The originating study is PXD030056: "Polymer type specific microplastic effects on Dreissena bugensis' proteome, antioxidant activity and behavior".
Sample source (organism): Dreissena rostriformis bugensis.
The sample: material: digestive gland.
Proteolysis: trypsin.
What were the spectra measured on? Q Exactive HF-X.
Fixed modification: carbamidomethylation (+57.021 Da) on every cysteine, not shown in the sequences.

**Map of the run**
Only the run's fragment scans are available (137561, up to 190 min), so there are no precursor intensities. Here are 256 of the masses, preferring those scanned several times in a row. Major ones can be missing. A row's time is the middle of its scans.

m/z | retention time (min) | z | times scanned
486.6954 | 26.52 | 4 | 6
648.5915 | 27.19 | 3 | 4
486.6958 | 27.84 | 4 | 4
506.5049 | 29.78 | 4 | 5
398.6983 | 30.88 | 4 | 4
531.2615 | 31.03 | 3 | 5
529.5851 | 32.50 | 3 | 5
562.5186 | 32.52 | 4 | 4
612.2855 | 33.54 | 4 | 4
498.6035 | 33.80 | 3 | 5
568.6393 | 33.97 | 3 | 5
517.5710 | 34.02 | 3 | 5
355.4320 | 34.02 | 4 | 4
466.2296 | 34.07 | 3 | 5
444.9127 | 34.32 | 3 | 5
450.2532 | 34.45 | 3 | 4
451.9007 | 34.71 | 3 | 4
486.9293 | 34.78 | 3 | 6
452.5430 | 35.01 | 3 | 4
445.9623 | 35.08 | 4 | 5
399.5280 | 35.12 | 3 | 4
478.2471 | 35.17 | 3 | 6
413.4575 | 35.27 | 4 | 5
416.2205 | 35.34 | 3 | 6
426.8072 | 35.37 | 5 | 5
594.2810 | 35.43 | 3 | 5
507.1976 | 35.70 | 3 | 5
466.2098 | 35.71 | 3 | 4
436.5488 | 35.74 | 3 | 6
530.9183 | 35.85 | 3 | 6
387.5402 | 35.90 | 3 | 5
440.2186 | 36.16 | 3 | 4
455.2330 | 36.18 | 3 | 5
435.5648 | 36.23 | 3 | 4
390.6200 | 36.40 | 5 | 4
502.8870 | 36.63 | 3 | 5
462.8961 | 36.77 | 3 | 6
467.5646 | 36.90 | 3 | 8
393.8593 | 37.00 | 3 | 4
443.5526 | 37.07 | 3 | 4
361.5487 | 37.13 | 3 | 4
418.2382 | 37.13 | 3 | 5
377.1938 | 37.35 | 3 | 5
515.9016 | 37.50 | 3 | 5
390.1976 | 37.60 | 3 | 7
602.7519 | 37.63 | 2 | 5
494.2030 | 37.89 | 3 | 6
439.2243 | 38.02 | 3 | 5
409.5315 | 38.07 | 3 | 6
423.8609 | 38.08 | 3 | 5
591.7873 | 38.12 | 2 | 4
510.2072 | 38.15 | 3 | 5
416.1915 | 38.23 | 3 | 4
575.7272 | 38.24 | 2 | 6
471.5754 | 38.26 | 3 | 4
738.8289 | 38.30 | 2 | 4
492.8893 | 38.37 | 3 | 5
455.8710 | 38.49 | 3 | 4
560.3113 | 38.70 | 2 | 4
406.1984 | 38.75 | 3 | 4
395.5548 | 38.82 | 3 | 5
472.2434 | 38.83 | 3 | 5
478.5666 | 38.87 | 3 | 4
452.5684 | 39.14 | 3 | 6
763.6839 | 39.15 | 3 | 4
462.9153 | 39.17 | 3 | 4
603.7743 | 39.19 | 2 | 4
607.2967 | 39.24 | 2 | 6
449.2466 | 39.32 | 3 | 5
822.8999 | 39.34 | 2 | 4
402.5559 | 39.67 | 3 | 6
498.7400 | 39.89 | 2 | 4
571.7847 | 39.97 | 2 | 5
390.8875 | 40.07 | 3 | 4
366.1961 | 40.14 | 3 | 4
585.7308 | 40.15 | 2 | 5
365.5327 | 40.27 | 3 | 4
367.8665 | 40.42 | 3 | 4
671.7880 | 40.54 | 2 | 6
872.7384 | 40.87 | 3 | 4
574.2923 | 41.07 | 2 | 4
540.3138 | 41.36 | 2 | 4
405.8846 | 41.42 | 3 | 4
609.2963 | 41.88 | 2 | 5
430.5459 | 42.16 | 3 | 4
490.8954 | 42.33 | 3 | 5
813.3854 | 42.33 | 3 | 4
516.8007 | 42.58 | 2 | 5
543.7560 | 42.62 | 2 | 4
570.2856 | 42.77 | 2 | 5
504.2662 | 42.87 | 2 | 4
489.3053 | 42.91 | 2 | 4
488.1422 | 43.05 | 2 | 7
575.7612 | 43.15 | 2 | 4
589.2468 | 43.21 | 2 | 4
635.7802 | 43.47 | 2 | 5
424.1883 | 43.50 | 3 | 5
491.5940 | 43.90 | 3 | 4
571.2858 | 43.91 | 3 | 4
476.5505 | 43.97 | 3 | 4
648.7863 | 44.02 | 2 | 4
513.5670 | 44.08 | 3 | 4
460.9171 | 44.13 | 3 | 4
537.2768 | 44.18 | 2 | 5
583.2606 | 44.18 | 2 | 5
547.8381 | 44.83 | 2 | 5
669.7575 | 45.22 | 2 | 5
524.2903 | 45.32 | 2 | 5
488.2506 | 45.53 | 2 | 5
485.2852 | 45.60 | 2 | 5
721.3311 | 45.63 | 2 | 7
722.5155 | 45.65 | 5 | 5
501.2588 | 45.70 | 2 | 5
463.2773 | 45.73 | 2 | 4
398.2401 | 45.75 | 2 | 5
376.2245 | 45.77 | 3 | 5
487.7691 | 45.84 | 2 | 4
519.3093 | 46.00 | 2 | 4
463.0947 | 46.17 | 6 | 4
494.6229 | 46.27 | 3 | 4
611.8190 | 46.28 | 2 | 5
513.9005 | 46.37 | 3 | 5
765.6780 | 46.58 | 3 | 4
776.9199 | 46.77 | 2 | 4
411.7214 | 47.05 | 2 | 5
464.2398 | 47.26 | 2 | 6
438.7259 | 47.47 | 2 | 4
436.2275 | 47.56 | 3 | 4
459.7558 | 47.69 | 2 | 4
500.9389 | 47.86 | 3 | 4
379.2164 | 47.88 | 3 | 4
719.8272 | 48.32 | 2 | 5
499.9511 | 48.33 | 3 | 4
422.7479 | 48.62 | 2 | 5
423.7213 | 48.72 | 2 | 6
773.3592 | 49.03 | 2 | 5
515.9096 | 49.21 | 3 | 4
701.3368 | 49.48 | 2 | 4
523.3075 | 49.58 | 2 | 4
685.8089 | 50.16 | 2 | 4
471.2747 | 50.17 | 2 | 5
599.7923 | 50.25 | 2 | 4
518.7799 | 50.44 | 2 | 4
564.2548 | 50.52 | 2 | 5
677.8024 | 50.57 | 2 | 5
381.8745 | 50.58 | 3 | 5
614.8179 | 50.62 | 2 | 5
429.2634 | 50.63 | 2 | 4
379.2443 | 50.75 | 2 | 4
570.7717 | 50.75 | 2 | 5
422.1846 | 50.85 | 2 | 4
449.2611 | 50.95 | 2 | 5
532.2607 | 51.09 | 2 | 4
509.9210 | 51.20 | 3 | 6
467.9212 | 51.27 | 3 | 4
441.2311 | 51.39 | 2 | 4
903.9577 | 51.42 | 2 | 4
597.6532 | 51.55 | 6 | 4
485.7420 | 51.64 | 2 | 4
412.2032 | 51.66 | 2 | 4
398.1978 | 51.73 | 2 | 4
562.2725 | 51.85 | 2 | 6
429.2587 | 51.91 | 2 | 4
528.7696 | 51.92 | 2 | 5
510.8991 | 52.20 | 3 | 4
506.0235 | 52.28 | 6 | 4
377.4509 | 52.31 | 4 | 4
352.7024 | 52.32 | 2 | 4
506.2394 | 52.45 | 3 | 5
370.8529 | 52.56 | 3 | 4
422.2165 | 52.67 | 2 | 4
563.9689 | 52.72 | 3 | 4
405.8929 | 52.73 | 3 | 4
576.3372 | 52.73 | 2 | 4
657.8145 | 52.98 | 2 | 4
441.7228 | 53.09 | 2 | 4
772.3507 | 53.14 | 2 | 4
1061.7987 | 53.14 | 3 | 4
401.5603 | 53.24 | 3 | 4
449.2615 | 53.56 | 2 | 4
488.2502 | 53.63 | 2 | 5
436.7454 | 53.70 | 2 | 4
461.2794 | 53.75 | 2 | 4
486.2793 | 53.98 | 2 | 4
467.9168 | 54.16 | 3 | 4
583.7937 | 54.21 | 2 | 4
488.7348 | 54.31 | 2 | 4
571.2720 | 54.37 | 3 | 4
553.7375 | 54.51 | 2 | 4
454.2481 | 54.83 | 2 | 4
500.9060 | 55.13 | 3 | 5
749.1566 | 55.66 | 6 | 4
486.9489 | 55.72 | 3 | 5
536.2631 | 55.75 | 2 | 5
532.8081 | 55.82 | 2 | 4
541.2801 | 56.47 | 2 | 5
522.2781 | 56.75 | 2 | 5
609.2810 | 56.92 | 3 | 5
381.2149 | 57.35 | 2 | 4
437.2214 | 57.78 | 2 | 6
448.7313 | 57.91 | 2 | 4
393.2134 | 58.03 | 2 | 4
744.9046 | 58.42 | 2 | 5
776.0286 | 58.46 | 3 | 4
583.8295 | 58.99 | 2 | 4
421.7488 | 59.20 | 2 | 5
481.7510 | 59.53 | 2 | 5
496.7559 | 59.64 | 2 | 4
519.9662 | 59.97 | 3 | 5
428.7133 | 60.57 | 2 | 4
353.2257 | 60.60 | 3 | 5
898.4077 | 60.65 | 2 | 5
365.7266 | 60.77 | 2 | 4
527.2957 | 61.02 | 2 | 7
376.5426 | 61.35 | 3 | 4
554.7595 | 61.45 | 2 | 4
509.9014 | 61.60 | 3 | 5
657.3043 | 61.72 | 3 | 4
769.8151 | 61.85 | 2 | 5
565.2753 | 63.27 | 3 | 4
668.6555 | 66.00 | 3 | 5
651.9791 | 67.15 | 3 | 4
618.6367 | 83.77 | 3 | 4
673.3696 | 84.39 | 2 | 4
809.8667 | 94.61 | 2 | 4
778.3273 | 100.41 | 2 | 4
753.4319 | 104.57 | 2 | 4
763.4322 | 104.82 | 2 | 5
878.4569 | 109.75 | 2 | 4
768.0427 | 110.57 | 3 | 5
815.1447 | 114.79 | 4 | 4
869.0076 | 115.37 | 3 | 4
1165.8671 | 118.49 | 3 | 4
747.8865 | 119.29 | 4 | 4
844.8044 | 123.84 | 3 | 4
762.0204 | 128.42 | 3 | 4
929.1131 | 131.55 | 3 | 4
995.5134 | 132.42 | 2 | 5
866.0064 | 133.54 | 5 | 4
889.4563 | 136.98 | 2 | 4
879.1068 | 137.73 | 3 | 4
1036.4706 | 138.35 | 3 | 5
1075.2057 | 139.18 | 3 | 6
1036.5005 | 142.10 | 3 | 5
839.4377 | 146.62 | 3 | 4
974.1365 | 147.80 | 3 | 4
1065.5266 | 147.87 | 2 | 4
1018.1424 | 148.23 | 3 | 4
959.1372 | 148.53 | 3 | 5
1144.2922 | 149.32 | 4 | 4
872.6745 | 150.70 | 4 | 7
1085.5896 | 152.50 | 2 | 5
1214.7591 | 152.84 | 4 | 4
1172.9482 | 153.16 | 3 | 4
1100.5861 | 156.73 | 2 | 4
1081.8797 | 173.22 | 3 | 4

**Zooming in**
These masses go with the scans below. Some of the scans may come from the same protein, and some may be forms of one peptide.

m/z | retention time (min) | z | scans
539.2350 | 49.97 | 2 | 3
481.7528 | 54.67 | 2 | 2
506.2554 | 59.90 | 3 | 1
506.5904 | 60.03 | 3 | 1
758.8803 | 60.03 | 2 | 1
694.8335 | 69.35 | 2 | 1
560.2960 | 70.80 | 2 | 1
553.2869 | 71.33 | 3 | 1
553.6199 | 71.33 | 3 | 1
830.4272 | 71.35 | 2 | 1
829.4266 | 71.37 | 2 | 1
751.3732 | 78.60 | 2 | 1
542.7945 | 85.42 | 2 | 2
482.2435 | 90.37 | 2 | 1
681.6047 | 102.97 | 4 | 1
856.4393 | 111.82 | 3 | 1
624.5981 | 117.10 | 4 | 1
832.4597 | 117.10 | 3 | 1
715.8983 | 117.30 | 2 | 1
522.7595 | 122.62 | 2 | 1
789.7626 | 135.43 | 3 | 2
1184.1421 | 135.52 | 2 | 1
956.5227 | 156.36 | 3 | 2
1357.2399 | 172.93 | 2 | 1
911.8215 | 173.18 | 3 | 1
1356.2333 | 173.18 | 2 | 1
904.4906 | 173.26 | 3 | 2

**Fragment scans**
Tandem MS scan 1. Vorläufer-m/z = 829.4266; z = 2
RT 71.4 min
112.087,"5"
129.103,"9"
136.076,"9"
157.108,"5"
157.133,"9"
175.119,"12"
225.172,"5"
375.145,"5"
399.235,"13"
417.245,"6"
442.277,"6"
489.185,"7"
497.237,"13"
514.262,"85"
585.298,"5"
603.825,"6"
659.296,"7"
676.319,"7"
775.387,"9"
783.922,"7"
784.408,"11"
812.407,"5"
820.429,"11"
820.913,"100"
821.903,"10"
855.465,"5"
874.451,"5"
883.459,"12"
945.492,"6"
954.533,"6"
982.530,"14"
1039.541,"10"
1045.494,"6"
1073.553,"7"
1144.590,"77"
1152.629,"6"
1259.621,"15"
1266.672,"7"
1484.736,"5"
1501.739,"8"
Possible identities:
1) RLEDAGAAVVGLNCGR - almost certain
Source protein: Hcy-binding domain-containing protein (DPMN_160246, A0A9D4INK9, Dreissena polymorpha)
What each peak is:
- 175.12: y1
- 676.32: y6
- 775.39: y7
- 874.45: y8
- 945.49: y9
- 1073.55: y11
- 1144.59: y12
- 1259.62: y13
- 1501.74: y15
- 399.24: b3
- 514.26: b4
- 585.30: b5
- 883.46: b9
- 982.53: b10
- 1039.54: b11
- 1152.63: b12
- 1266.67: b13
- 157.11: y1-H2O
- 375.15: y3-NH3
- 489.19: y4-NH3
- 659.30: y6-NH3
- 497.24: b4-NH3
- 855.47: a9
- 954.53: a10
- 820.43: parent-H2O^2
- 820.91: parent-NH3^2
- 112.09: immonium R-NH3

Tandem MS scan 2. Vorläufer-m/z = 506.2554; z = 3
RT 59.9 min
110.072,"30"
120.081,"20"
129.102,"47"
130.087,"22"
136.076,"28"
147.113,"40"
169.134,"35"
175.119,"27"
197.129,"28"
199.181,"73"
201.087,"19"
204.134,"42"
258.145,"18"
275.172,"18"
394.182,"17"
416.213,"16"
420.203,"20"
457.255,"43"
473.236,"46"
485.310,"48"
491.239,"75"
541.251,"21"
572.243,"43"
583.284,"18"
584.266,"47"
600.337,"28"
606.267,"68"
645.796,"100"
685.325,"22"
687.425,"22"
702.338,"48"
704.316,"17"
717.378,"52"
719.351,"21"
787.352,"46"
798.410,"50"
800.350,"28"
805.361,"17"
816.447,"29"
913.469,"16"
Possible identities:
1) LIGRENDLDAMNR - almost certain
Source protein: Hcy-binding domain-containing protein (DPMN_160246, A0A9D4INK9, Dreissena polymorpha)
What each peak is:
- 175.12: y1
- 420.20: y3
- 491.24: y4
- 606.27: y5
- 719.35: y6
- 645.80: y11^2
- 702.34: y12^2
- 798.41: b7
- 199.18: a2

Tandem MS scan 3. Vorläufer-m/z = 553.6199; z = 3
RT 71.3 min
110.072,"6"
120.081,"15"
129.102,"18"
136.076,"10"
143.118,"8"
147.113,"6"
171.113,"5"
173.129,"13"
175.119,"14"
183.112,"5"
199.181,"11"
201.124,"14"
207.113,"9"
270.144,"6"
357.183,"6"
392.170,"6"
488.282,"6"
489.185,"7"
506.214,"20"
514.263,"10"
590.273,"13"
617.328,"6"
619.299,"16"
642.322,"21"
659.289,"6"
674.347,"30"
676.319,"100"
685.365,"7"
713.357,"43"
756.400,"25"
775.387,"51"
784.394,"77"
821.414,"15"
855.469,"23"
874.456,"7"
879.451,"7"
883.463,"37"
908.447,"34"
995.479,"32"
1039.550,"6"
Possible identities:
1) RLEDAGAAVVGLNCGR at M+1 - almost certain
Source protein: Hcy-binding domain-containing protein (DPMN_160246, A0A9D4INK9, Dreissena polymorpha)
What each peak is:
- 175.12: y1
- 392.17: y3
- 506.21: y4
- 619.30: y5
- 676.32: y6
- 775.39: y7
- 874.46: y8
- 514.26: b4
- 642.32: b6
- 713.36: b7
- 357.18: b7^2
- 784.39: b8
- 883.46: b9
- 1039.55: b11
- 489.19: y4-NH3
- 659.29: y6-NH3
- 685.37: a7
- 756.40: a8
- 855.47: a9
- 143.12: int AV-CO
- 171.11: int AV

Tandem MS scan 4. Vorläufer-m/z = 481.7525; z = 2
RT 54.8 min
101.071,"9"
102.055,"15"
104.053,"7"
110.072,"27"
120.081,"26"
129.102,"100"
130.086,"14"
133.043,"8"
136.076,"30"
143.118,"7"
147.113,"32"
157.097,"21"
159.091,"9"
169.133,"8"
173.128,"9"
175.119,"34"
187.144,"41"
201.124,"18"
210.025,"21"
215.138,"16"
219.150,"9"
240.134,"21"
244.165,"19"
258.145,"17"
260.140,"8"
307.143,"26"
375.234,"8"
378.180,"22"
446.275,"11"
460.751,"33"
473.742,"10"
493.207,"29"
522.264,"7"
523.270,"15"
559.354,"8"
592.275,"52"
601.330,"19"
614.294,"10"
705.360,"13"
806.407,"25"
Possible identities:
1) GVTLVDACK - almost certain
Source protein: Hcy-binding domain-containing protein (DPMN_160246, A0A9D4INK9, Dreissena polymorpha)
What each peak is:
- 147.11: y1
- 307.14: y2
- 378.18: y3
- 493.21: y4
- 592.28: y5
- 705.36: y6
- 806.41: y7
- 157.10: b2
- 258.15: b3
- 130.09: y1-NH3
- 240.13: b3-H2O
- 129.10: a2
- 173.13: int VT-CO
- 187.14: int TL-CO
- 201.12: int VT
- 215.14: int TL
- 133.04: immonium C(cam)

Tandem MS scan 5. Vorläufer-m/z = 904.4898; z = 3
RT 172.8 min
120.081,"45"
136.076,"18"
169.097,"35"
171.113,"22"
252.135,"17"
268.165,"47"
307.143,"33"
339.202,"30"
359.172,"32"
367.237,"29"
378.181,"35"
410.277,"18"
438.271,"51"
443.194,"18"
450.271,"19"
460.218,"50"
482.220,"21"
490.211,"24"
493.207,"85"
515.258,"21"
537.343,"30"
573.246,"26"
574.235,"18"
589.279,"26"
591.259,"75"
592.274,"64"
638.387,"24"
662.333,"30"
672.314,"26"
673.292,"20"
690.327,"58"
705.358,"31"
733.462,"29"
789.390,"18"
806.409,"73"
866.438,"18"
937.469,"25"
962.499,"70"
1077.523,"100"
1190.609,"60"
Against scan 4, this peptide measures about 1748.96 Da heavier. Shared peaks include that scan's y2, y3, y4, y5, y6 and y7.
Possible identities:
1) GLPAVVTISAPATETLIDGVTLVDACK - almost certain
Source protein: Hcy-binding domain-containing protein (DPMN_160246, A0A9D4INK9, Dreissena polymorpha)
What each peak is:
- 307.14: y2
- 378.18: y3
- 493.21: y4
- 592.27: y5
- 705.36: y6
- 806.41: y7
- 962.50: y9
- 1077.52: y10
- 1190.61: y11
- 171.11: b2
- 268.17: b3
- 339.20: b4
- 438.27: b5
- 537.34: b6
- 638.39: b7
- 733.46: b8-H2O
- 410.28: a5
- 169.10: int PA
- 367.24: int PAVV

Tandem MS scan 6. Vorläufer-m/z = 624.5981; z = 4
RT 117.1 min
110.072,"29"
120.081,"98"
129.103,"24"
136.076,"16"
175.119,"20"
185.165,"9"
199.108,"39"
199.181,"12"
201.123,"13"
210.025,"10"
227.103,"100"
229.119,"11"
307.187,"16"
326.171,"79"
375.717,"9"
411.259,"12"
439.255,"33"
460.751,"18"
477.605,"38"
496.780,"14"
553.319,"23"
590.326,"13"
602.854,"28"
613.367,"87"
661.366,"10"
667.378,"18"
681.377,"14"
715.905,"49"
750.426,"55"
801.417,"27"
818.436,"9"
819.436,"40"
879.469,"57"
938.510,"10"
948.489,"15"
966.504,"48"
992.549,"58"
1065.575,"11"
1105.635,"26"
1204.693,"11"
Possible identities:
1) KGYLQAGTFVPEVIIEHPELVR - almost certain
Source protein: Hcy-binding domain-containing protein (DPMN_160246, A0A9D4INK9, Dreissena polymorpha)
What each peak is:
- 175.12: y1
- 613.37: y5
- 307.19: y5^2
- 750.43: y6
- 375.72: y6^2
- 879.47: y7
- 992.55: y8
- 496.78: y8^2
- 1105.64: y9
- 553.32: y9^2
- 602.85: y10^2
- 667.38: y11^2
- 715.91: y12^2
- 477.61: y12^3
- 590.33: b5
- 661.37: b6
- 819.44: b8
- 966.50: b9
- 1065.58: b10
- 948.49: b9-H2O
- 938.51: a9
- 199.11: int PE-CO
- 201.12: int EV-CO
- 227.10: int PE
- 229.12: int EV
- 326.17: int VPE
- 439.26: int PEVI
- 681.38: int PEVIIE
- 110.07: immonium H
- 120.08: immonium F
- 136.08: immonium Y

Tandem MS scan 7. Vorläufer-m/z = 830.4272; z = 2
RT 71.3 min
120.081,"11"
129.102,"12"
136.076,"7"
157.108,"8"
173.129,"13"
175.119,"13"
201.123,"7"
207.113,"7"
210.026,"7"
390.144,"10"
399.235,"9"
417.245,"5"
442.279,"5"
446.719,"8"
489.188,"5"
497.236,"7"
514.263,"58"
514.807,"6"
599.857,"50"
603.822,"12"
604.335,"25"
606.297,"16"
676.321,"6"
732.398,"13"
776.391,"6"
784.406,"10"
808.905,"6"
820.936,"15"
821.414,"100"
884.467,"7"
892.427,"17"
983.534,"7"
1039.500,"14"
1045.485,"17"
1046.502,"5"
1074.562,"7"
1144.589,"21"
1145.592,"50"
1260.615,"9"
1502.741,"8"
Possible identities:
1) RLEDAGAAVVGLNCGR at M+2 - highly likely
Source protein: Hcy-binding domain-containing protein (DPMN_160246, A0A9D4INK9, Dreissena polymorpha)
What each peak is:
- 175.12: y1
- 676.32: y6
- 1144.59: y12
- 399.24: b3
- 514.26: b4
- 157.11: y1-H2O
- 489.19: y4-NH3
- 497.24: b4-NH3
- 1145.59: y12 M+1

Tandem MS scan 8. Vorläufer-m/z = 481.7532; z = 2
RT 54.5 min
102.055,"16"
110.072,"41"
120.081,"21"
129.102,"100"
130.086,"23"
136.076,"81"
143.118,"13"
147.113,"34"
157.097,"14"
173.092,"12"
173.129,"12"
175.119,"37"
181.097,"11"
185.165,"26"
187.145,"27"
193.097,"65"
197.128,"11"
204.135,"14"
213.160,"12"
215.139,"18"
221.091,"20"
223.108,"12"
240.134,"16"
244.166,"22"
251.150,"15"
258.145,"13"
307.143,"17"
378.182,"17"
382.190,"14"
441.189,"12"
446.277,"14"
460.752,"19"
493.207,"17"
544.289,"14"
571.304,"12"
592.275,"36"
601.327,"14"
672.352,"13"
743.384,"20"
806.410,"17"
The same precursor as scan 4 and at about the same time. The peaks in common include that scan's b2, b3, y1, y2, y3, y4, y5 and y7.
Possible identities:
1) GVTLVDACK - almost certain
Source protein: Hcy-binding domain-containing protein (DPMN_160246, A0A9D4INK9, Dreissena polymorpha)
What each peak is:
- 147.11: y1
- 307.14: y2
- 378.18: y3
- 493.21: y4
- 592.28: y5
- 806.41: y7
- 157.10: b2
- 258.15: b3
- 130.09: y1-NH3
- 240.13: b3-H2O
- 129.10: a2

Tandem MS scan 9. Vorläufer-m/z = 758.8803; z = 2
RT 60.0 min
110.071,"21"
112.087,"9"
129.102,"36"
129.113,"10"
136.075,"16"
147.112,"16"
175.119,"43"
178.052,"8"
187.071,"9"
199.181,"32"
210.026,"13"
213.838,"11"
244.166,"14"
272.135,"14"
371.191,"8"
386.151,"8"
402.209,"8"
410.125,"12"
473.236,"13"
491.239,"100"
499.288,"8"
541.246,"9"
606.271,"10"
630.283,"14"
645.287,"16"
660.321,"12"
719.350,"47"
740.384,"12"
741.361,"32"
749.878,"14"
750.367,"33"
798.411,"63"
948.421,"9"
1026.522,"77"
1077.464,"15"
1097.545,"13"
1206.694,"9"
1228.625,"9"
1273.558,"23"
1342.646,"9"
The same neutral mass as scan 2, in a different charge state and at about the same time. The peaks in common include scan 2's b7, y1, y4, y5 and y6.
Possible identities:
1) LIGRENDLDAMNR - almost certain
Source protein: Hcy-binding domain-containing protein (DPMN_160246, A0A9D4INK9, Dreissena polymorpha)
What each peak is:
- 175.12: y1
- 491.24: y4
- 606.27: y5
- 719.35: y6
- 948.42: y8
- 1077.46: y9
- 798.41: b7
- 1026.52: b9
- 1342.65: b12
- 272.14: y2-NH3
- 1273.56: y11-NH3
- 199.18: a2
- 749.88: parent-H2O^2
- 750.37: parent-NH3^2
- 187.07: int DA
- 112.09: immonium R-NH3
- 129.11: immonium R

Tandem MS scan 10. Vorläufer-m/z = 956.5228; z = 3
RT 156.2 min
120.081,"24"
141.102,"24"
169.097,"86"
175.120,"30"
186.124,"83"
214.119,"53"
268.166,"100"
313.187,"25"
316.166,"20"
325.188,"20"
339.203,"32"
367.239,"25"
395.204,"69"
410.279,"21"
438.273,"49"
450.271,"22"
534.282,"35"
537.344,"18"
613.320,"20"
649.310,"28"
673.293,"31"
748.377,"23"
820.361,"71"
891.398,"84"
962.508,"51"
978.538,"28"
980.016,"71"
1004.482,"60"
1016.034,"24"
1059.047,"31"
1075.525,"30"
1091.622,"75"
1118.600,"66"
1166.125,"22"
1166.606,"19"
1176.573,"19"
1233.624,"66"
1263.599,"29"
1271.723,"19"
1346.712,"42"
Against scan 5, the neutral mass is about 156.10 Da heavier. Shared peaks include that scan's b3, b4, b5 and b6. Moved by the same mass: scan 5's y3 to 534.28 (y4 here), y4 to 649.31 (y5 here), y5 to 748.38 (y6 here), y7 to 962.51 (y8 here), y9 to 1118.60 (y10 here).
Possible identities:
1) GLPAVVTISAPATETLIDGVTLVDACKR - almost certain
Source protein: Hcy-binding domain-containing protein (DPMN_160246, A0A9D4INK9, Dreissena polymorpha)
What each peak is:
- 175.12: y1
- 534.28: y4
- 649.31: y5
- 748.38: y6
- 962.51: y8
- 1118.60: y10
- 1233.62: y11
- 1346.71: y12
- 980.02: y18^2
- 1059.05: y20^2
- 1166.13: y22^2
- 268.17: b3
- 339.20: b4
- 438.27: b5
- 537.34: b6
- 410.28: a5
- 141.10: int PA-CO
- 169.10: int PA
- 613.32: int PATETL
Probably mixed in: NVVSTAVLHGIPTPAFSTALAFYDGYR/3 at m/z 956.49, with b2 214.12, b3 313.19, y3 395.20, y5 673.29, y6 820.36, y7 891.40, b10 978.54, y8 1004.48, y9 1075.53, b11 1091.62, y10 1176.57, y11 1263.60

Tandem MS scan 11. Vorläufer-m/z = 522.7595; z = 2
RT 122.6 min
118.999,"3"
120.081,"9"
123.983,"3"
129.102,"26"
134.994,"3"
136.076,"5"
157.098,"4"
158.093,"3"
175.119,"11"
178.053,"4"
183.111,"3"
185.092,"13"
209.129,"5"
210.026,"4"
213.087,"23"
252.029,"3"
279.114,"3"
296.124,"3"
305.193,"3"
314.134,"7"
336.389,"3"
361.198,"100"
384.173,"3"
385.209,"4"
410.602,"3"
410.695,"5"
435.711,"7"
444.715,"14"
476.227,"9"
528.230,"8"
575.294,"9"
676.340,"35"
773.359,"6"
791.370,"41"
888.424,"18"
Possible identities: no confident match

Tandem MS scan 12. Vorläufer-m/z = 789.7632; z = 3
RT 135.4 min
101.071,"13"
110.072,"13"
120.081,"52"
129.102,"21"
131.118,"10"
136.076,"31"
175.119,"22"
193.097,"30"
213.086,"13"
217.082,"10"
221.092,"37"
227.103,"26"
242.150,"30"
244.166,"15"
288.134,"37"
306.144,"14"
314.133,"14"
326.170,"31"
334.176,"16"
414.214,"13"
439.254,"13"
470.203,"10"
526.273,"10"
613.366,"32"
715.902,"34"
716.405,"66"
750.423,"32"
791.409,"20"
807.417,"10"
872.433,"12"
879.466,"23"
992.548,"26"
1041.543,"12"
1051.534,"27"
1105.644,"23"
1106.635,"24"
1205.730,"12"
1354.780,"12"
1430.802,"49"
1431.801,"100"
Relative to scan 6, this peptide measures about 128.10 Da lighter. Shared peaks include scan 6's y1, y5, y6, y7, y8, y9 and y12^2.
Possible identities:
1) GYLQAGTFVPEVIIEHPELVR - highly likely
Source protein: Hcy-binding domain-containing protein (DPMN_160246, A0A9D4INK9, Dreissena polymorpha)
What each peak is:
- 175.12: y1
- 613.37: y5
- 750.42: y6
- 879.47: y7
- 992.55: y8
- 1105.64: y9
- 1430.80: y12
- 715.90: y12^2
- 221.09: b2
- 334.18: b3
- 193.10: a2
- 227.10: int PE
- 242.15: int LQ
- 288.13: int GTF-H2O
- 306.14: int GTF
- 326.17: int VPE
- 439.25: int PEVI
- 101.07: immonium Q
- 110.07: immonium H
- 120.08: immonium F
- 136.08: immonium Y

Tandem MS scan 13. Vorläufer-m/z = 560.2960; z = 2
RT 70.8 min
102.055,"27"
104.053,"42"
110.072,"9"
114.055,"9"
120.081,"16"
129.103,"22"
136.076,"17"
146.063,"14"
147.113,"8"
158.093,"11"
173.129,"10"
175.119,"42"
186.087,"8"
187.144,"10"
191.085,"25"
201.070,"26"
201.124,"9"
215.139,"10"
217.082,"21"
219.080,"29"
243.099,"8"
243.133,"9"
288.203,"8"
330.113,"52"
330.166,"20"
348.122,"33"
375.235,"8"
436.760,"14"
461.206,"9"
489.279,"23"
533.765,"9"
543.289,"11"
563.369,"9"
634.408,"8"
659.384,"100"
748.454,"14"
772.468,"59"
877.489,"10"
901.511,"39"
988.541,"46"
Possible identities:
1) (ac)-AEENAFLKR - highly likely
Source protein: Hcy-binding domain-containing protein (DPMN_160246, A0A9D4INK9, Dreissena polymorpha)
What each peak is:
- 175.12: y1
- 563.37: y4
- 634.41: y5
- 748.45: y6
- 877.49: y7
- 114.06: b1
- 243.10: b2
- 158.09: y1-NH3
- 102.06: immonium E
- 120.08: immonium F

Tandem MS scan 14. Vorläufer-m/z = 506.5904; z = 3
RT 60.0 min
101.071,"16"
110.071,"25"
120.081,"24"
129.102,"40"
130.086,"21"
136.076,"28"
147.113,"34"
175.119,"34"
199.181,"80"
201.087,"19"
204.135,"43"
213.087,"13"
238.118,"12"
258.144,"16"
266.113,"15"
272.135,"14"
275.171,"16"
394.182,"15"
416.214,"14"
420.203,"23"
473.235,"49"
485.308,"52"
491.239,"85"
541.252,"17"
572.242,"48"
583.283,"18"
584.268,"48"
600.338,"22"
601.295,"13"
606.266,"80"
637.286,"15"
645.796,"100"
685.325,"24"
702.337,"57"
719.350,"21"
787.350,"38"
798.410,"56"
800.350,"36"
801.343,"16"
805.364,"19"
Possible identities:
1) LIGRENDLDAMNR at M+1 - almost certain
Source protein: Hcy-binding domain-containing protein (DPMN_160246, A0A9D4INK9, Dreissena polymorpha)
What each peak is:
- 175.12: y1
- 420.20: y3
- 491.24: y4
- 606.27: y5
- 719.35: y6
- 645.80: y11^2
- 702.34: y12^2
- 798.41: b7
- 272.14: y2-NH3
- 637.29: y11-NH3^2
- 199.18: a2

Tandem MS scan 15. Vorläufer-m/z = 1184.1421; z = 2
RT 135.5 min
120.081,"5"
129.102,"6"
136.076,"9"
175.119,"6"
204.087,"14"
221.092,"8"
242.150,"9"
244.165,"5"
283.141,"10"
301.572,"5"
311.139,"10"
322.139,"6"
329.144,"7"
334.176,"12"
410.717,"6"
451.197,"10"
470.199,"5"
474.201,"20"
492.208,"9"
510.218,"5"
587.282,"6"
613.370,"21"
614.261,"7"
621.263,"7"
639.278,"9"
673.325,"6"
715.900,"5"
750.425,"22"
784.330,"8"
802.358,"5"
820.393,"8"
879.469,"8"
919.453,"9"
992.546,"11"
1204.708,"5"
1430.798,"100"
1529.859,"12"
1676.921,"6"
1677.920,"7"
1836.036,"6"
The same neutral mass as scan 12, at another charge and at about the same time. Recurring here: scan 12's b3, y1, y5, y6, y7, y8, y12 and y12^2.
Possible identities:
1) GYLQAGTFVPEVIIEHPELVR - almost certain
Source protein: Hcy-binding domain-containing protein (DPMN_160246, A0A9D4INK9, Dreissena polymorpha)
What each peak is:
- 175.12: y1
- 613.37: y5
- 750.43: y6
- 879.47: y7
- 992.55: y8
- 1204.71: y10
- 1430.80: y12
- 715.90: y12^2
- 1529.86: y13
- 1676.92: y14
- 221.09: b2
- 334.18: b3
- 673.33: b7-H2O
- 820.39: b8-H2O
- 919.45: b9-H2O
- 242.15: int LQ
- 120.08: immonium F
- 136.08: immonium Y
- 1677.92: y14 M+1

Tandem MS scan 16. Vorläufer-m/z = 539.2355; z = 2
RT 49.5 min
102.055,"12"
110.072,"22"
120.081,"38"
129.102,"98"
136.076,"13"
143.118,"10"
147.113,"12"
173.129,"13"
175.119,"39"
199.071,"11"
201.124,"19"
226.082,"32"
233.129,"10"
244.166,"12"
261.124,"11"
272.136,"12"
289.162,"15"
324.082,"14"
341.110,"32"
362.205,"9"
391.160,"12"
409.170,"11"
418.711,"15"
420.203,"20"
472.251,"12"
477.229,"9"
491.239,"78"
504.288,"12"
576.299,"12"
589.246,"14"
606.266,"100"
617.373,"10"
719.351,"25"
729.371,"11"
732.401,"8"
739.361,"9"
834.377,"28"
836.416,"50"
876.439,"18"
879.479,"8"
Against scan 2, this peptide measures about 439.29 Da lighter. Recurring here: scan 2's y1, y3, y4, y5 and y6.
Possible identities:
1) ENDLDAMNR - almost certain
Source protein: Hcy-binding domain-containing protein (DPMN_160246, A0A9D4INK9, Dreissena polymorpha)
What each peak is:
- 175.12: y1
- 289.16: y2
- 420.20: y3
- 491.24: y4
- 606.27: y5
- 719.35: y6
- 834.38: y7
- 272.14: y2-NH3
- 589.25: y5-NH3
- 226.08: b2-H2O
- 341.11: b3-H2O
- 102.06: a1
Probably mixed in: KIPYVDSAGK/2 at m/z 539.30, with y1 147.11, y4 362.21, y5 477.23, y6 576.30, y7 739.36, y8 836.42

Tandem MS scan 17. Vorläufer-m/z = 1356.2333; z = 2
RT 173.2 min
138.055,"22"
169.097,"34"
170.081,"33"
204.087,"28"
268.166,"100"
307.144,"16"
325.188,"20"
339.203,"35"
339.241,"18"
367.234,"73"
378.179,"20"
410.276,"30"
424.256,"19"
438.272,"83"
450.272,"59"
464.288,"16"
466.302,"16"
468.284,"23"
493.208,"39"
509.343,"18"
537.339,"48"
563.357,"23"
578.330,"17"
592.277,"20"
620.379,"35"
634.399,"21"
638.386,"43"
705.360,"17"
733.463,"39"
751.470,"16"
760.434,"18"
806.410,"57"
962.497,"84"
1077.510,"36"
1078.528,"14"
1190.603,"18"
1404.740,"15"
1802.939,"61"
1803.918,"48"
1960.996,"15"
The same neutral mass as scan 5, in a different charge state and at about the same time. The peaks in common include scan 5's y2, y3, y4, y5, y6, y7, y9 and y11.
Possible identities:
1) GLPAVVTISAPATETLIDGVTLVDACK - almost certain
Source protein: Hcy-binding domain-containing protein (DPMN_160246, A0A9D4INK9, Dreissena polymorpha)
What each peak is:
- 307.14: y2
- 378.18: y3
- 493.21: y4
- 592.28: y5
- 705.36: y6
- 806.41: y7
- 962.50: y9
- 1190.60: y11
- 1404.74: y13
- 1802.94: y17
- 1961.00: y19
- 268.17: b3
- 339.20: b4
- 438.27: b5
- 537.34: b6
- 638.39: b7
- 751.47: b8
- 620.38: b7-H2O
- 733.46: b8-H2O
- 410.28: a5
- 509.34: a6
- 169.10: int PA
- 367.23: int PAVV
- 468.28: int PAVVT

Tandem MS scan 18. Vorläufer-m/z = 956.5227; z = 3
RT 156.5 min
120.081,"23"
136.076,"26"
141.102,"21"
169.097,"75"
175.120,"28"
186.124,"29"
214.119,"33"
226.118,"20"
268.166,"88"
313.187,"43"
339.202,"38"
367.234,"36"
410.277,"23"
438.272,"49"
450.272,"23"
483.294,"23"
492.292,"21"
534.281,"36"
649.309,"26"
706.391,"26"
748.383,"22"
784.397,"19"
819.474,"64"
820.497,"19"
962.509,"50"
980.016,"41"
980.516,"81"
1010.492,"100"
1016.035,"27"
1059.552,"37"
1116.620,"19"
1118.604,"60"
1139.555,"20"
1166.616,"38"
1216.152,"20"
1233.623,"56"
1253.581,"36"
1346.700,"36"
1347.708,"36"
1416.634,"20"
Same precursor as scan 10 and at about the same time. Recurring here: scan 10's y4, y5, y6, y8, y10, y11, y12 and y18^2.
Possible identities:
1) GLPAVVTISAPATETLIDGVTLVDACKR - highly likely
Source protein: Hcy-binding domain-containing protein (DPMN_160246, A0A9D4INK9, Dreissena polymorpha)
What each peak is:
- 175.12: y1
- 534.28: y4
- 649.31: y5
- 748.38: y6
- 962.51: y8
- 1118.60: y10
- 1233.62: y11
- 1346.70: y12
- 980.02: y18^2
- 268.17: b3
- 339.20: b4
- 438.27: b5
- 820.50: b9-H2O
- 410.28: a5
- 367.23: int PAVV
- 980.52: y18^2 M+1
- 1347.71: y12 M+1

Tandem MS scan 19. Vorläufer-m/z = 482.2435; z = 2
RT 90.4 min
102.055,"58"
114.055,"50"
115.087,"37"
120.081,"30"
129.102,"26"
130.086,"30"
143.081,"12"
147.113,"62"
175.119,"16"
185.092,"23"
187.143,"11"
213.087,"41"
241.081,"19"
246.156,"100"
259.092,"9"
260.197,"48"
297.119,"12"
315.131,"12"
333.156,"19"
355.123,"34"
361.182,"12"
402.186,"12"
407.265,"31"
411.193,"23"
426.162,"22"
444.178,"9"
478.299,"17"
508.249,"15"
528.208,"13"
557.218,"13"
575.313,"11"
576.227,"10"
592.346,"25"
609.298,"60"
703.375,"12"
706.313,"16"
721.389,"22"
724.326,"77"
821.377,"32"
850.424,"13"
Against scan 13, the neutral mass is about 156.11 Da lighter. Recurring here: that scan's b1. Moved by the same mass: that scan's y4 to 407.27 (y3 here), y5 to 478.30 (y4 here), y6 to 592.35 (y5 here), y7 to 721.39 (y6 here).
Possible identities:
1) (ac)-AEENAFLK - almost certain
Source protein: Hcy-binding domain-containing protein (DPMN_160246, A0A9D4INK9, Dreissena polymorpha)
What each peak is:
- 147.11: y1
- 260.20: y2
- 407.27: y3
- 478.30: y4
- 592.35: y5
- 721.39: y6
- 850.42: y7
- 114.06: b1
- 557.22: b5
- 129.10: y1-H2O
- 130.09: y1-NH3
- 575.31: y5-NH3
- 703.38: y6-H2O
- 297.12: int ENA-H2O
- 315.13: int ENA
- 333.16: int NAF
- 102.06: immonium E
- 120.08: immonium F

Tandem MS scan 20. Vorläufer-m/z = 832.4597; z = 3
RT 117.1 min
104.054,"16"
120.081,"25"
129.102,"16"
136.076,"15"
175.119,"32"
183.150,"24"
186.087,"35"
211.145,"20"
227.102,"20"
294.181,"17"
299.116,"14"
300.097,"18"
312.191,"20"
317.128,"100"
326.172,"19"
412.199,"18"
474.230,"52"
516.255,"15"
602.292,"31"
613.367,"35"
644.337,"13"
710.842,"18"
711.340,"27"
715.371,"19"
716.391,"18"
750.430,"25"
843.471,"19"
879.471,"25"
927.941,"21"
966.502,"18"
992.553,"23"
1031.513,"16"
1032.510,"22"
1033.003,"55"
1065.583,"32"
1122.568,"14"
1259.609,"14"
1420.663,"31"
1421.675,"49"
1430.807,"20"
The same neutral mass as scan 6, in a different charge state and at about the same time. Recurring here: scan 6's b9, b10, y1, y5, y6, y7 and y8.
Possible identities:
1) KGYLQAGTFVPEVIIEHPELVR - highly likely
Source protein: Hcy-binding domain-containing protein (DPMN_160246, A0A9D4INK9, Dreissena polymorpha)
What each peak is:
- 175.12: y1
- 613.37: y5
- 750.43: y6
- 879.47: y7
- 992.55: y8
- 1430.81: y12
- 966.50: b9
- 1065.58: b10
- 644.34: b6-NH3
- 326.17: int VPE
- 120.08: immonium F
- 136.08: immonium Y

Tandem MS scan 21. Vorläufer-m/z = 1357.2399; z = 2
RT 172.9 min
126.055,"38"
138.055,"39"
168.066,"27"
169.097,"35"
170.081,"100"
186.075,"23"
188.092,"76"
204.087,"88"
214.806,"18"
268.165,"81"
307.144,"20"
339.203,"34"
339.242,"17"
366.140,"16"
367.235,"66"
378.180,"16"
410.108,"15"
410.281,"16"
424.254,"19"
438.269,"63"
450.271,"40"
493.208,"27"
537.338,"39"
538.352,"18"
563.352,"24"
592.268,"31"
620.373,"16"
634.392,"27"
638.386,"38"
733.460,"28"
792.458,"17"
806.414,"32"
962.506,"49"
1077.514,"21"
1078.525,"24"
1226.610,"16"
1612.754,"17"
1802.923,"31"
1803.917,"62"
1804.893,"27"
Possible identities:
1) GLPAVVTISAPATETLIDGVTLVDACK at M+2 - almost certain
Source protein: Hcy-binding domain-containing protein (DPMN_160246, A0A9D4INK9, Dreissena polymorpha)
What each peak is:
- 307.14: y2
- 378.18: y3
- 493.21: y4
- 592.27: y5
- 806.41: y7
- 962.51: y9
- 1077.51: y10
- 1802.92: y17
- 268.17: b3
- 339.20: b4
- 438.27: b5
- 537.34: b6
- 638.39: b7
- 620.37: b7-H2O
- 733.46: b8-H2O
- 367.24: int PAVV
- 1078.53: y10 M+1
- 1803.92: y17 M+1

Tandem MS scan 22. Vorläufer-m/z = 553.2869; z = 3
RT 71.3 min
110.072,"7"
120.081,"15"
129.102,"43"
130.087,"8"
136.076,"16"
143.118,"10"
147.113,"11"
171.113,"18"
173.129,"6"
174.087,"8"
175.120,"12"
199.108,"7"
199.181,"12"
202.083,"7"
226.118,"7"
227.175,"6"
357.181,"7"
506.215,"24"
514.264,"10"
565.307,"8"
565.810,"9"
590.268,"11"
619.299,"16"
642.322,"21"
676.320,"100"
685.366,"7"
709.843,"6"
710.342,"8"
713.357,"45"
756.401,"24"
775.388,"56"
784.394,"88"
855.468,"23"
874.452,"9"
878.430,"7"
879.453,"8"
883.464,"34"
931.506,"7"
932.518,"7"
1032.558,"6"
Same neutral mass as scan 1, at another charge and at about the same time. Recurring here: that scan's b4, b9, y1, y6, y7 and y8.
Possible identities:
1) RLEDAGAAVVGLNCGR - almost certain
Source protein: Hcy-binding domain-containing protein (DPMN_160246, A0A9D4INK9, Dreissena polymorpha)
What each peak is:
- 175.12: y1
- 506.22: y4
- 619.30: y5
- 676.32: y6
- 775.39: y7
- 874.45: y8
- 514.26: b4
- 642.32: b6
- 713.36: b7
- 357.18: b7^2
- 784.39: b8
- 883.46: b9
- 685.37: a7
- 756.40: a8
- 855.47: a9
- 143.12: int AV-CO
- 171.11: int AV

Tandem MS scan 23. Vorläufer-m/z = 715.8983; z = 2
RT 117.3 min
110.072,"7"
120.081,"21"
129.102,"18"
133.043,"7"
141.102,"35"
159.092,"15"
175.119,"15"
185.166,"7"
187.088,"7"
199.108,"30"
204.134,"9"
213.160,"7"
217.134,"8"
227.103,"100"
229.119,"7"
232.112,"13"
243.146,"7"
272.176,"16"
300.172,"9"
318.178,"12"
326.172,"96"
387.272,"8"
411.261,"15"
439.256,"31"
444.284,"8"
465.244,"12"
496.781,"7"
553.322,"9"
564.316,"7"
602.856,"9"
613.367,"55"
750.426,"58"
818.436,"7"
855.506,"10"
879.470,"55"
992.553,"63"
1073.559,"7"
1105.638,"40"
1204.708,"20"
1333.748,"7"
Relative to scan 12, this peptide measures about 936.49 Da lighter. Shared peaks include scan 12's y1, y5, y6, y7, y8 and y9.
Possible identities:
1) PEVIIEHPELVR - highly likely
Source protein: Hcy-binding domain-containing protein (DPMN_160246, A0A9D4INK9, Dreissena polymorpha)
What each peak is:
- 175.12: y1
- 387.27: y3
- 613.37: y5
- 750.43: y6
- 879.47: y7
- 992.55: y8
- 496.78: y8^2
- 1105.64: y9
- 553.32: y9^2
- 1204.71: y10
- 602.86: y10^2
- 1333.75: y11
- 227.10: b2
- 326.17: b3
- 439.26: b4
- 818.44: b7
- 199.11: a2
- 411.26: a4
- 185.17: int VI-CO
- 213.16: int VI
- 229.12: int EV
- 110.07: immonium H

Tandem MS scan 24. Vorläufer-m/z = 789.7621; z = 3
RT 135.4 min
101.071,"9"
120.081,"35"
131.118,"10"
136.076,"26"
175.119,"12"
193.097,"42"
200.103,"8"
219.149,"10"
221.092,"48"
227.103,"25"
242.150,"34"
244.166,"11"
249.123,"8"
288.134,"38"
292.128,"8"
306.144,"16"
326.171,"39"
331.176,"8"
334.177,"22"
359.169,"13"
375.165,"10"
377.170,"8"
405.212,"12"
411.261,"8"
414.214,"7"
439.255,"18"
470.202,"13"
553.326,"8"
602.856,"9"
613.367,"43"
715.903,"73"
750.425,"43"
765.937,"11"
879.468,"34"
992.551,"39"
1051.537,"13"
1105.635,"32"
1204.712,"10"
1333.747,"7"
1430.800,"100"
Same precursor as scan 12 and at about the same time. Shared peaks include scan 12's y1, y5, y6, y7, y8, y9, y12 and y12^2.
Possible identities:
1) GYLQAGTFVPEVIIEHPELVR - almost certain
Source protein: Hcy-binding domain-containing protein (DPMN_160246, A0A9D4INK9, Dreissena polymorpha)
What each peak is:
- 175.12: y1
- 613.37: y5
- 750.43: y6
- 879.47: y7
- 992.55: y8
- 1105.64: y9
- 553.33: y9^2
- 1204.71: y10
- 602.86: y10^2
- 1333.75: y11
- 1430.80: y12
- 715.90: y12^2
- 221.09: b2
- 334.18: b3
- 193.10: a2
- 200.10: int QA
- 227.10: int PE
- 242.15: int LQ
- 249.12: int TF
- 288.13: int GTF-H2O
- 306.14: int GTF
- 326.17: int VPE
- 405.21: int YLQ
- 439.26: int PEVI
- 101.07: immonium Q
- 120.08: immonium F
- 136.08: immonium Y

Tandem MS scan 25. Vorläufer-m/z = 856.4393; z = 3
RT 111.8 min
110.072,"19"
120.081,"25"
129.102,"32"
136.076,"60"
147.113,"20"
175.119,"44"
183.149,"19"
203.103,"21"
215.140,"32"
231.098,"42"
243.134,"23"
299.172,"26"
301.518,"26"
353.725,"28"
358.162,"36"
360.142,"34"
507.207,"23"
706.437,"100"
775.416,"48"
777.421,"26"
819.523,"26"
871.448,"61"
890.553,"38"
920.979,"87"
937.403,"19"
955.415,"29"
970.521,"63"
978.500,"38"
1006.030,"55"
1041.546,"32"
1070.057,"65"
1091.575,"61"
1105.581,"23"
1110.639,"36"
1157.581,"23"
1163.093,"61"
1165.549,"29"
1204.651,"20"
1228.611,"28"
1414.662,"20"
Possible identities:
1) LEDAGAAVVGLNCGRGPETMIPAIR - highly likely
Source protein: Hcy-binding domain-containing protein (DPMN_160246, A0A9D4INK9, Dreissena polymorpha)
What each peak is:
- 175.12: y1
- 871.45: y16^2
- 920.98: y17^2
- 970.52: y18^2
- 1006.03: y19^2
- 1041.55: y20^2
- 1070.06: y21^2
- 1105.58: y22^2
- 1163.09: y23^2
- 243.13: b2
- 358.16: b3
- 215.14: a2
- 299.17: int GAAV
Probably mixed in: TEEFIINSPTLTSMK/2 at m/z 855.93, with y1 147.11, b2 231.10, b3 360.14, b4 507.21, y7 777.42, y10 1091.58

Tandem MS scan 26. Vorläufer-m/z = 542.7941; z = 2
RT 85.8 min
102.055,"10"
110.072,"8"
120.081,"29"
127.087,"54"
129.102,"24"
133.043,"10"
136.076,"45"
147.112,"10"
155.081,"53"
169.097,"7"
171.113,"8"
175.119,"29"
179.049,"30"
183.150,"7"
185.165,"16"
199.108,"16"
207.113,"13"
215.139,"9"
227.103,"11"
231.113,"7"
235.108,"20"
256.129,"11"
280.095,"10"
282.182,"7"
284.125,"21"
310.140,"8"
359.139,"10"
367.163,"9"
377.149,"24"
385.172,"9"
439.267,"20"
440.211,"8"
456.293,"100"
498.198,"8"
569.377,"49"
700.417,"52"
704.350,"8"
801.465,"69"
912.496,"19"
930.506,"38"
Possible identities:
1) GPETMIPAIR - almost certain
Source protein: Hcy-binding domain-containing protein (DPMN_160246, A0A9D4INK9, Dreissena polymorpha)
What each peak is:
- 175.12: y1
- 456.29: y4
- 569.38: y5
- 700.42: y6
- 801.47: y7
- 930.51: y8
- 155.08: b2
- 284.13: b3
- 385.17: b4
- 439.27: y4-NH3
- 912.50: y8-H2O
- 367.16: b4-H2O
- 498.20: b5-H2O
- 127.09: a2
- 256.13: a3
- 169.10: int PA
- 199.11: int PE-CO
- 227.10: int PE
- 282.18: int IPA
- 102.06: immonium E

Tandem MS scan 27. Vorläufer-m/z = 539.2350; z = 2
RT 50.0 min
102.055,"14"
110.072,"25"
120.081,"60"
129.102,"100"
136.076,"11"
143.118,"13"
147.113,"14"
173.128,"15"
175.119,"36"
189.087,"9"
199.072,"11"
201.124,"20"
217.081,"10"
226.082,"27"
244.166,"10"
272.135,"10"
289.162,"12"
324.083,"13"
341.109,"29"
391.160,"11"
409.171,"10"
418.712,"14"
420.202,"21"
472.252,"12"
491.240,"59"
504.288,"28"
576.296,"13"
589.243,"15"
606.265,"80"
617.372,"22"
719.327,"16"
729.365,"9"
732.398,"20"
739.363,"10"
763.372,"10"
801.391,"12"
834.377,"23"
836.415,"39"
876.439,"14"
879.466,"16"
Same precursor as scan 16 and at about the same time. Shared peaks include that scan's y1, y2, y3, y4, y5 and y7.
Possible identities:
1) ENDLDAMNR - almost certain
Source protein: Hcy-binding domain-containing protein (DPMN_160246, A0A9D4INK9, Dreissena polymorpha)
What each peak is:
- 175.12: y1
- 289.16: y2
- 420.20: y3
- 491.24: y4
- 606.27: y5
- 834.38: y7
- 272.14: y2-NH3
- 589.24: y5-NH3
- 226.08: b2-H2O
- 341.11: b3-H2O
- 102.06: a1

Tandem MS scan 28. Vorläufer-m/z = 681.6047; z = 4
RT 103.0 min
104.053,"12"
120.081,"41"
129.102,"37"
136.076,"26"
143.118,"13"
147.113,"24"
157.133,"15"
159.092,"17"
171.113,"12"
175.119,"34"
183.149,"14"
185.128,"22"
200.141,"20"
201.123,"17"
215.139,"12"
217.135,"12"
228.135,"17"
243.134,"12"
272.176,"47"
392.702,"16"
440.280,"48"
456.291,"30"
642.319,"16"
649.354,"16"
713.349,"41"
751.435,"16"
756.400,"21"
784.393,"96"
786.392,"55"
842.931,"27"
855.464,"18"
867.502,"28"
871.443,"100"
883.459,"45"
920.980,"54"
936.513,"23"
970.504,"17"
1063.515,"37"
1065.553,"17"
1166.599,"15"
Compared with scan 25, this peptide measures about 156.09 Da heavier. The peaks in common include scan 25's y1, y16^2, y17^2 and y18^2.
Possible identities:
1) RLEDAGAAVVGLNCGRGPETMIPAIR - highly likely
Source protein: Hcy-binding domain-containing protein (DPMN_160246, A0A9D4INK9, Dreissena polymorpha)
What each peak is:
- 175.12: y1
- 456.29: y4
- 649.35: y12^2
- 786.39: y14^2
- 842.93: y15^2
- 871.44: y16^2
- 920.98: y17^2
- 970.50: y18^2
- 642.32: b6
- 713.35: b7
- 784.39: b8
- 392.70: b8^2
- 883.46: b9
- 756.40: a8
- 855.46: a9
- 143.12: int AV-CO
- 157.13: int AI-CO
- 171.11: int AV
- 185.13: int AI
- 200.14: int LN-CO
- 215.14: int LE-CO
- 228.14: int LN
- 243.13: int LE
- 104.05: immonium M

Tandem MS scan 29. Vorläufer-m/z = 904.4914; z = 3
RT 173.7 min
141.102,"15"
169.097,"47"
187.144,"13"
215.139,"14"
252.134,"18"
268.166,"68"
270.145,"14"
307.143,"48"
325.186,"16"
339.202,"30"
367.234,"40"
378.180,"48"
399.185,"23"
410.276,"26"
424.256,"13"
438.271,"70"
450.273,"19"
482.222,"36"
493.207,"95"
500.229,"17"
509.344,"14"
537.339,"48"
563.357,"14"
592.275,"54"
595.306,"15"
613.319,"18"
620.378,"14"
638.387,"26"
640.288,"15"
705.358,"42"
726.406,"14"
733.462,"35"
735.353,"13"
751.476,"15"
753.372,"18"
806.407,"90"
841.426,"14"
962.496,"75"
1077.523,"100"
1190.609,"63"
Same neutral mass as scan 17, at another charge. Shared peaks include scan 17's y2, y3, y4, y5, y6, y7, y9 and y11.
Possible identities:
1) GLPAVVTISAPATETLIDGVTLVDACK - almost certain
Source protein: Hcy-binding domain-containing protein (DPMN_160246, A0A9D4INK9, Dreissena polymorpha)
What each peak is:
- 307.14: y2
- 378.18: y3
- 493.21: y4
- 592.28: y5
- 705.36: y6
- 806.41: y7
- 962.50: y9
- 1077.52: y10
- 1190.61: y11
- 268.17: b3
- 339.20: b4
- 438.27: b5
- 537.34: b6
- 638.39: b7
- 751.48: b8
- 620.38: b7-H2O
- 733.46: b8-H2O
- 410.28: a5
- 509.34: a6
- 141.10: int PA-CO
- 169.10: int PA
- 187.14: int TI-CO
- 215.14: int TI
- 252.13: int PAT-H2O
- 270.15: int PAT
- 367.23: int PAVV
- 399.19: int PATE
- 613.32: int PATETL

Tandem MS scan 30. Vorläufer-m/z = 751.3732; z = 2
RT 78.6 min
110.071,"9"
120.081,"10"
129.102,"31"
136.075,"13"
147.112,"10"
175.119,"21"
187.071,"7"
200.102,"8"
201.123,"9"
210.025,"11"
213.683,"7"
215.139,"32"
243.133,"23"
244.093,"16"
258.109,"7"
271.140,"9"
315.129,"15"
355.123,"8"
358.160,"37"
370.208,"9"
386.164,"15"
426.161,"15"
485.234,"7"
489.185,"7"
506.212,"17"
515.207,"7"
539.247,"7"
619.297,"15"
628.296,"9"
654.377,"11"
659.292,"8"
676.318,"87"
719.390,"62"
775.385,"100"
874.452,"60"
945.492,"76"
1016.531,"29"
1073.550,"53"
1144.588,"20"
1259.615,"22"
Against scan 1, the neutral mass is about 156.11 Da lighter. The peaks in common include scan 1's y1, y6, y7, y8, y9, y11, y12 and y13. Shifted by that mass: scan 1's b3 to 243.13 (b2 here), b4 to 358.16 (b3 here).
Possible identities:
1) LEDAGAAVVGLNCGR - almost certain
Source protein: Hcy-binding domain-containing protein (DPMN_160246, A0A9D4INK9, Dreissena polymorpha)
What each peak is:
- 175.12: y1
- 506.21: y4
- 619.30: y5
- 676.32: y6
- 775.39: y7
- 874.45: y8
- 945.49: y9
- 1016.53: y10
- 1073.55: y11
- 1144.59: y12
- 1259.62: y13
- 243.13: b2
- 358.16: b3
- 628.30: b7
- 489.19: y4-NH3
- 659.29: y6-NH3
- 539.25: b6-H2O
- 215.14: a2
- 187.07: int DA
- 200.10: int AGA
- 244.09: int DAG
- 271.14: int AGAA
- 315.13: int DAGA

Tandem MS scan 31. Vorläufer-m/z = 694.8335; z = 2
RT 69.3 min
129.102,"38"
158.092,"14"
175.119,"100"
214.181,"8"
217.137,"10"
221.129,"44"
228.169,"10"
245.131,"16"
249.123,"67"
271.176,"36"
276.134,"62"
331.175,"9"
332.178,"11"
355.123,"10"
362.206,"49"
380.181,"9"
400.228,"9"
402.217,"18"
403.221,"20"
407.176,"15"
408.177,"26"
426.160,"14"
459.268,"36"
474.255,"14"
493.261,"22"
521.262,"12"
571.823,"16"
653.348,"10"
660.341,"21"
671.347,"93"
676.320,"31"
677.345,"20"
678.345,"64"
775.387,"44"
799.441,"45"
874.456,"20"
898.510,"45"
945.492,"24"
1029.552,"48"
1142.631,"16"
Relative to scan 30, this peptide measures about 113.08 Da lighter. Recurring here: scan 30's y1, y6, y7, y8 and y9.
Possible identities:
1) EDAGAAVVGLNCGR - highly likely
Source protein: Hcy-binding domain-containing protein (DPMN_160246, A0A9D4INK9, Dreissena polymorpha)
What each peak is:
- 175.12: y1
- 676.32: y6
- 775.39: y7
- 874.46: y8
- 945.49: y9
- 158.09: y1-NH3
- 355.12: b4-H2O
- 426.16: b5-H2O

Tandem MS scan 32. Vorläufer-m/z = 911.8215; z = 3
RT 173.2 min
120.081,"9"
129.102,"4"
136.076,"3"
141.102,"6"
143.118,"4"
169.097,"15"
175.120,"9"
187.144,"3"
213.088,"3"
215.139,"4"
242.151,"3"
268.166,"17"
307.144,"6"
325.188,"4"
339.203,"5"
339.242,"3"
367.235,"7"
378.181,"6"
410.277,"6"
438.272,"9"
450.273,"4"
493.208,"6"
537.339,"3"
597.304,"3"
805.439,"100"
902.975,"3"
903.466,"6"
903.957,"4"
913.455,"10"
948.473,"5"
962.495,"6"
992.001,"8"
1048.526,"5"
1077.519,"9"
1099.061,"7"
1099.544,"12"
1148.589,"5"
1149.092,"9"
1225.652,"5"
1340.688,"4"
Possible identities:
1) GLPAVVTISAPATETLIDGVTLVDACK + a sodium ion in place of a proton (+21.982 Da) (site open) - about even
Source protein: Hcy-binding domain-containing protein (DPMN_160246, A0A9D4INK9, Dreissena polymorpha), if the peptide is right
What each peak is:
- 307.14: y2
- 378.18: y3
- 493.21: y4
- 962.50: y9
- 1077.52: y10
- 948.47: y18^2
- 1048.53: y20^2
- 1099.06: y21^2
- 1148.59: y22^2
- 268.17: b3
- 339.20: b4
- 438.27: b5
- 537.34: b6
- 129.10: y1-H2O
- 903.96: y17-H2O^2
- 143.12: a2
- 410.28: a5
- 367.24: int PAVV
- 1149.09: y22^2 M+1

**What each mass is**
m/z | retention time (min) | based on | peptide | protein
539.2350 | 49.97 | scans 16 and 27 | ENDLDAMNR | Hcy-binding domain-containing protein (A0A9D4INK9)
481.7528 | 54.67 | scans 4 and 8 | GVTLVDACK | Hcy-binding domain-containing protein (A0A9D4INK9)
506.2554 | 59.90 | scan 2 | LIGRENDLDAMNR | Hcy-binding domain-containing protein (A0A9D4INK9)
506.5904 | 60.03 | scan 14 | LIGRENDLDAMNR at M+1 | Hcy-binding domain-containing protein (A0A9D4INK9)
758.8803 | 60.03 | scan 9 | LIGRENDLDAMNR | Hcy-binding domain-containing protein (A0A9D4INK9)
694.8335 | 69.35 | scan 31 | EDAGAAVVGLNCGR | Hcy-binding domain-containing protein (A0A9D4INK9)
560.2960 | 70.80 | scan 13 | (ac)-AEENAFLKR | Hcy-binding domain-containing protein (A0A9D4INK9)
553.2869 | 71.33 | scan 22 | RLEDAGAAVVGLNCGR | Hcy-binding domain-containing protein (A0A9D4INK9)
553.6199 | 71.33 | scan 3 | RLEDAGAAVVGLNCGR at M+1 | Hcy-binding domain-containing protein (A0A9D4INK9)
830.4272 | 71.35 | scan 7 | RLEDAGAAVVGLNCGR at M+2 | Hcy-binding domain-containing protein (A0A9D4INK9)
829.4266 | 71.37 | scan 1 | RLEDAGAAVVGLNCGR | Hcy-binding domain-containing protein (A0A9D4INK9)
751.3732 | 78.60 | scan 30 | LEDAGAAVVGLNCGR | Hcy-binding domain-containing protein (A0A9D4INK9)
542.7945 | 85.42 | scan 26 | GPETMIPAIR | Hcy-binding domain-containing protein (A0A9D4INK9)
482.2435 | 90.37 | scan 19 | (ac)-AEENAFLK | Hcy-binding domain-containing protein (A0A9D4INK9)
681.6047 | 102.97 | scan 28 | RLEDAGAAVVGLNCGRGPETMIPAIR | Hcy-binding domain-containing protein (A0A9D4INK9)
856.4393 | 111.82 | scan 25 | LEDAGAAVVGLNCGRGPETMIPAIR | Hcy-binding domain-containing protein (A0A9D4INK9)
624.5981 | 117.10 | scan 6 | KGYLQAGTFVPEVIIEHPELVR | Hcy-binding domain-containing protein (A0A9D4INK9)
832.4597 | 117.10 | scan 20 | KGYLQAGTFVPEVIIEHPELVR | Hcy-binding domain-containing protein (A0A9D4INK9)
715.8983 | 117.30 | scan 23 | PEVIIEHPELVR | Hcy-binding domain-containing protein (A0A9D4INK9)
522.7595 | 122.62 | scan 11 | unassigned | -
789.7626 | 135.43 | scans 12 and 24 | GYLQAGTFVPEVIIEHPELVR | Hcy-binding domain-containing protein (A0A9D4INK9)
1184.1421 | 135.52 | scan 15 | GYLQAGTFVPEVIIEHPELVR | Hcy-binding domain-containing protein (A0A9D4INK9)
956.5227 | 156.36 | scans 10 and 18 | GLPAVVTISAPATETLIDGVTLVDACKR | Hcy-binding domain-containing protein (A0A9D4INK9)
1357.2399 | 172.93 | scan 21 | GLPAVVTISAPATETLIDGVTLVDACK at M+2 | Hcy-binding domain-containing protein (A0A9D4INK9)
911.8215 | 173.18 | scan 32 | GLPAVVTISAPATETLIDGVTLVDACK + a sodium ion in place of a proton (+21.982 Da) (site open) (only a guess) | Hcy-binding domain-containing protein (A0A9D4INK9), if the peptide is right
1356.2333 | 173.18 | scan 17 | GLPAVVTISAPATETLIDGVTLVDACK | Hcy-binding domain-containing protein (A0A9D4INK9)
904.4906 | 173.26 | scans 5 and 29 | GLPAVVTISAPATETLIDGVTLVDACK | Hcy-binding domain-containing protein (A0A9D4INK9)

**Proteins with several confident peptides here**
- Scans 1, 2, 3, 4, 5, 6, 7, 8, 9, 10, 12, 13, 14, 15, 16, 17, 18, 19, 20, 21, 22, 23, 24, 25, 26, 27, 28, 29, 30 and 31: 16 peptides of Hcy-binding domain-containing protein (DPMN_160246, A0A9D4INK9, Dreissena polymorpha). These scans cover residues 2-10, 30-51, 79-91 and 172-224 of its 352 residues. Scan 32 may belong here too.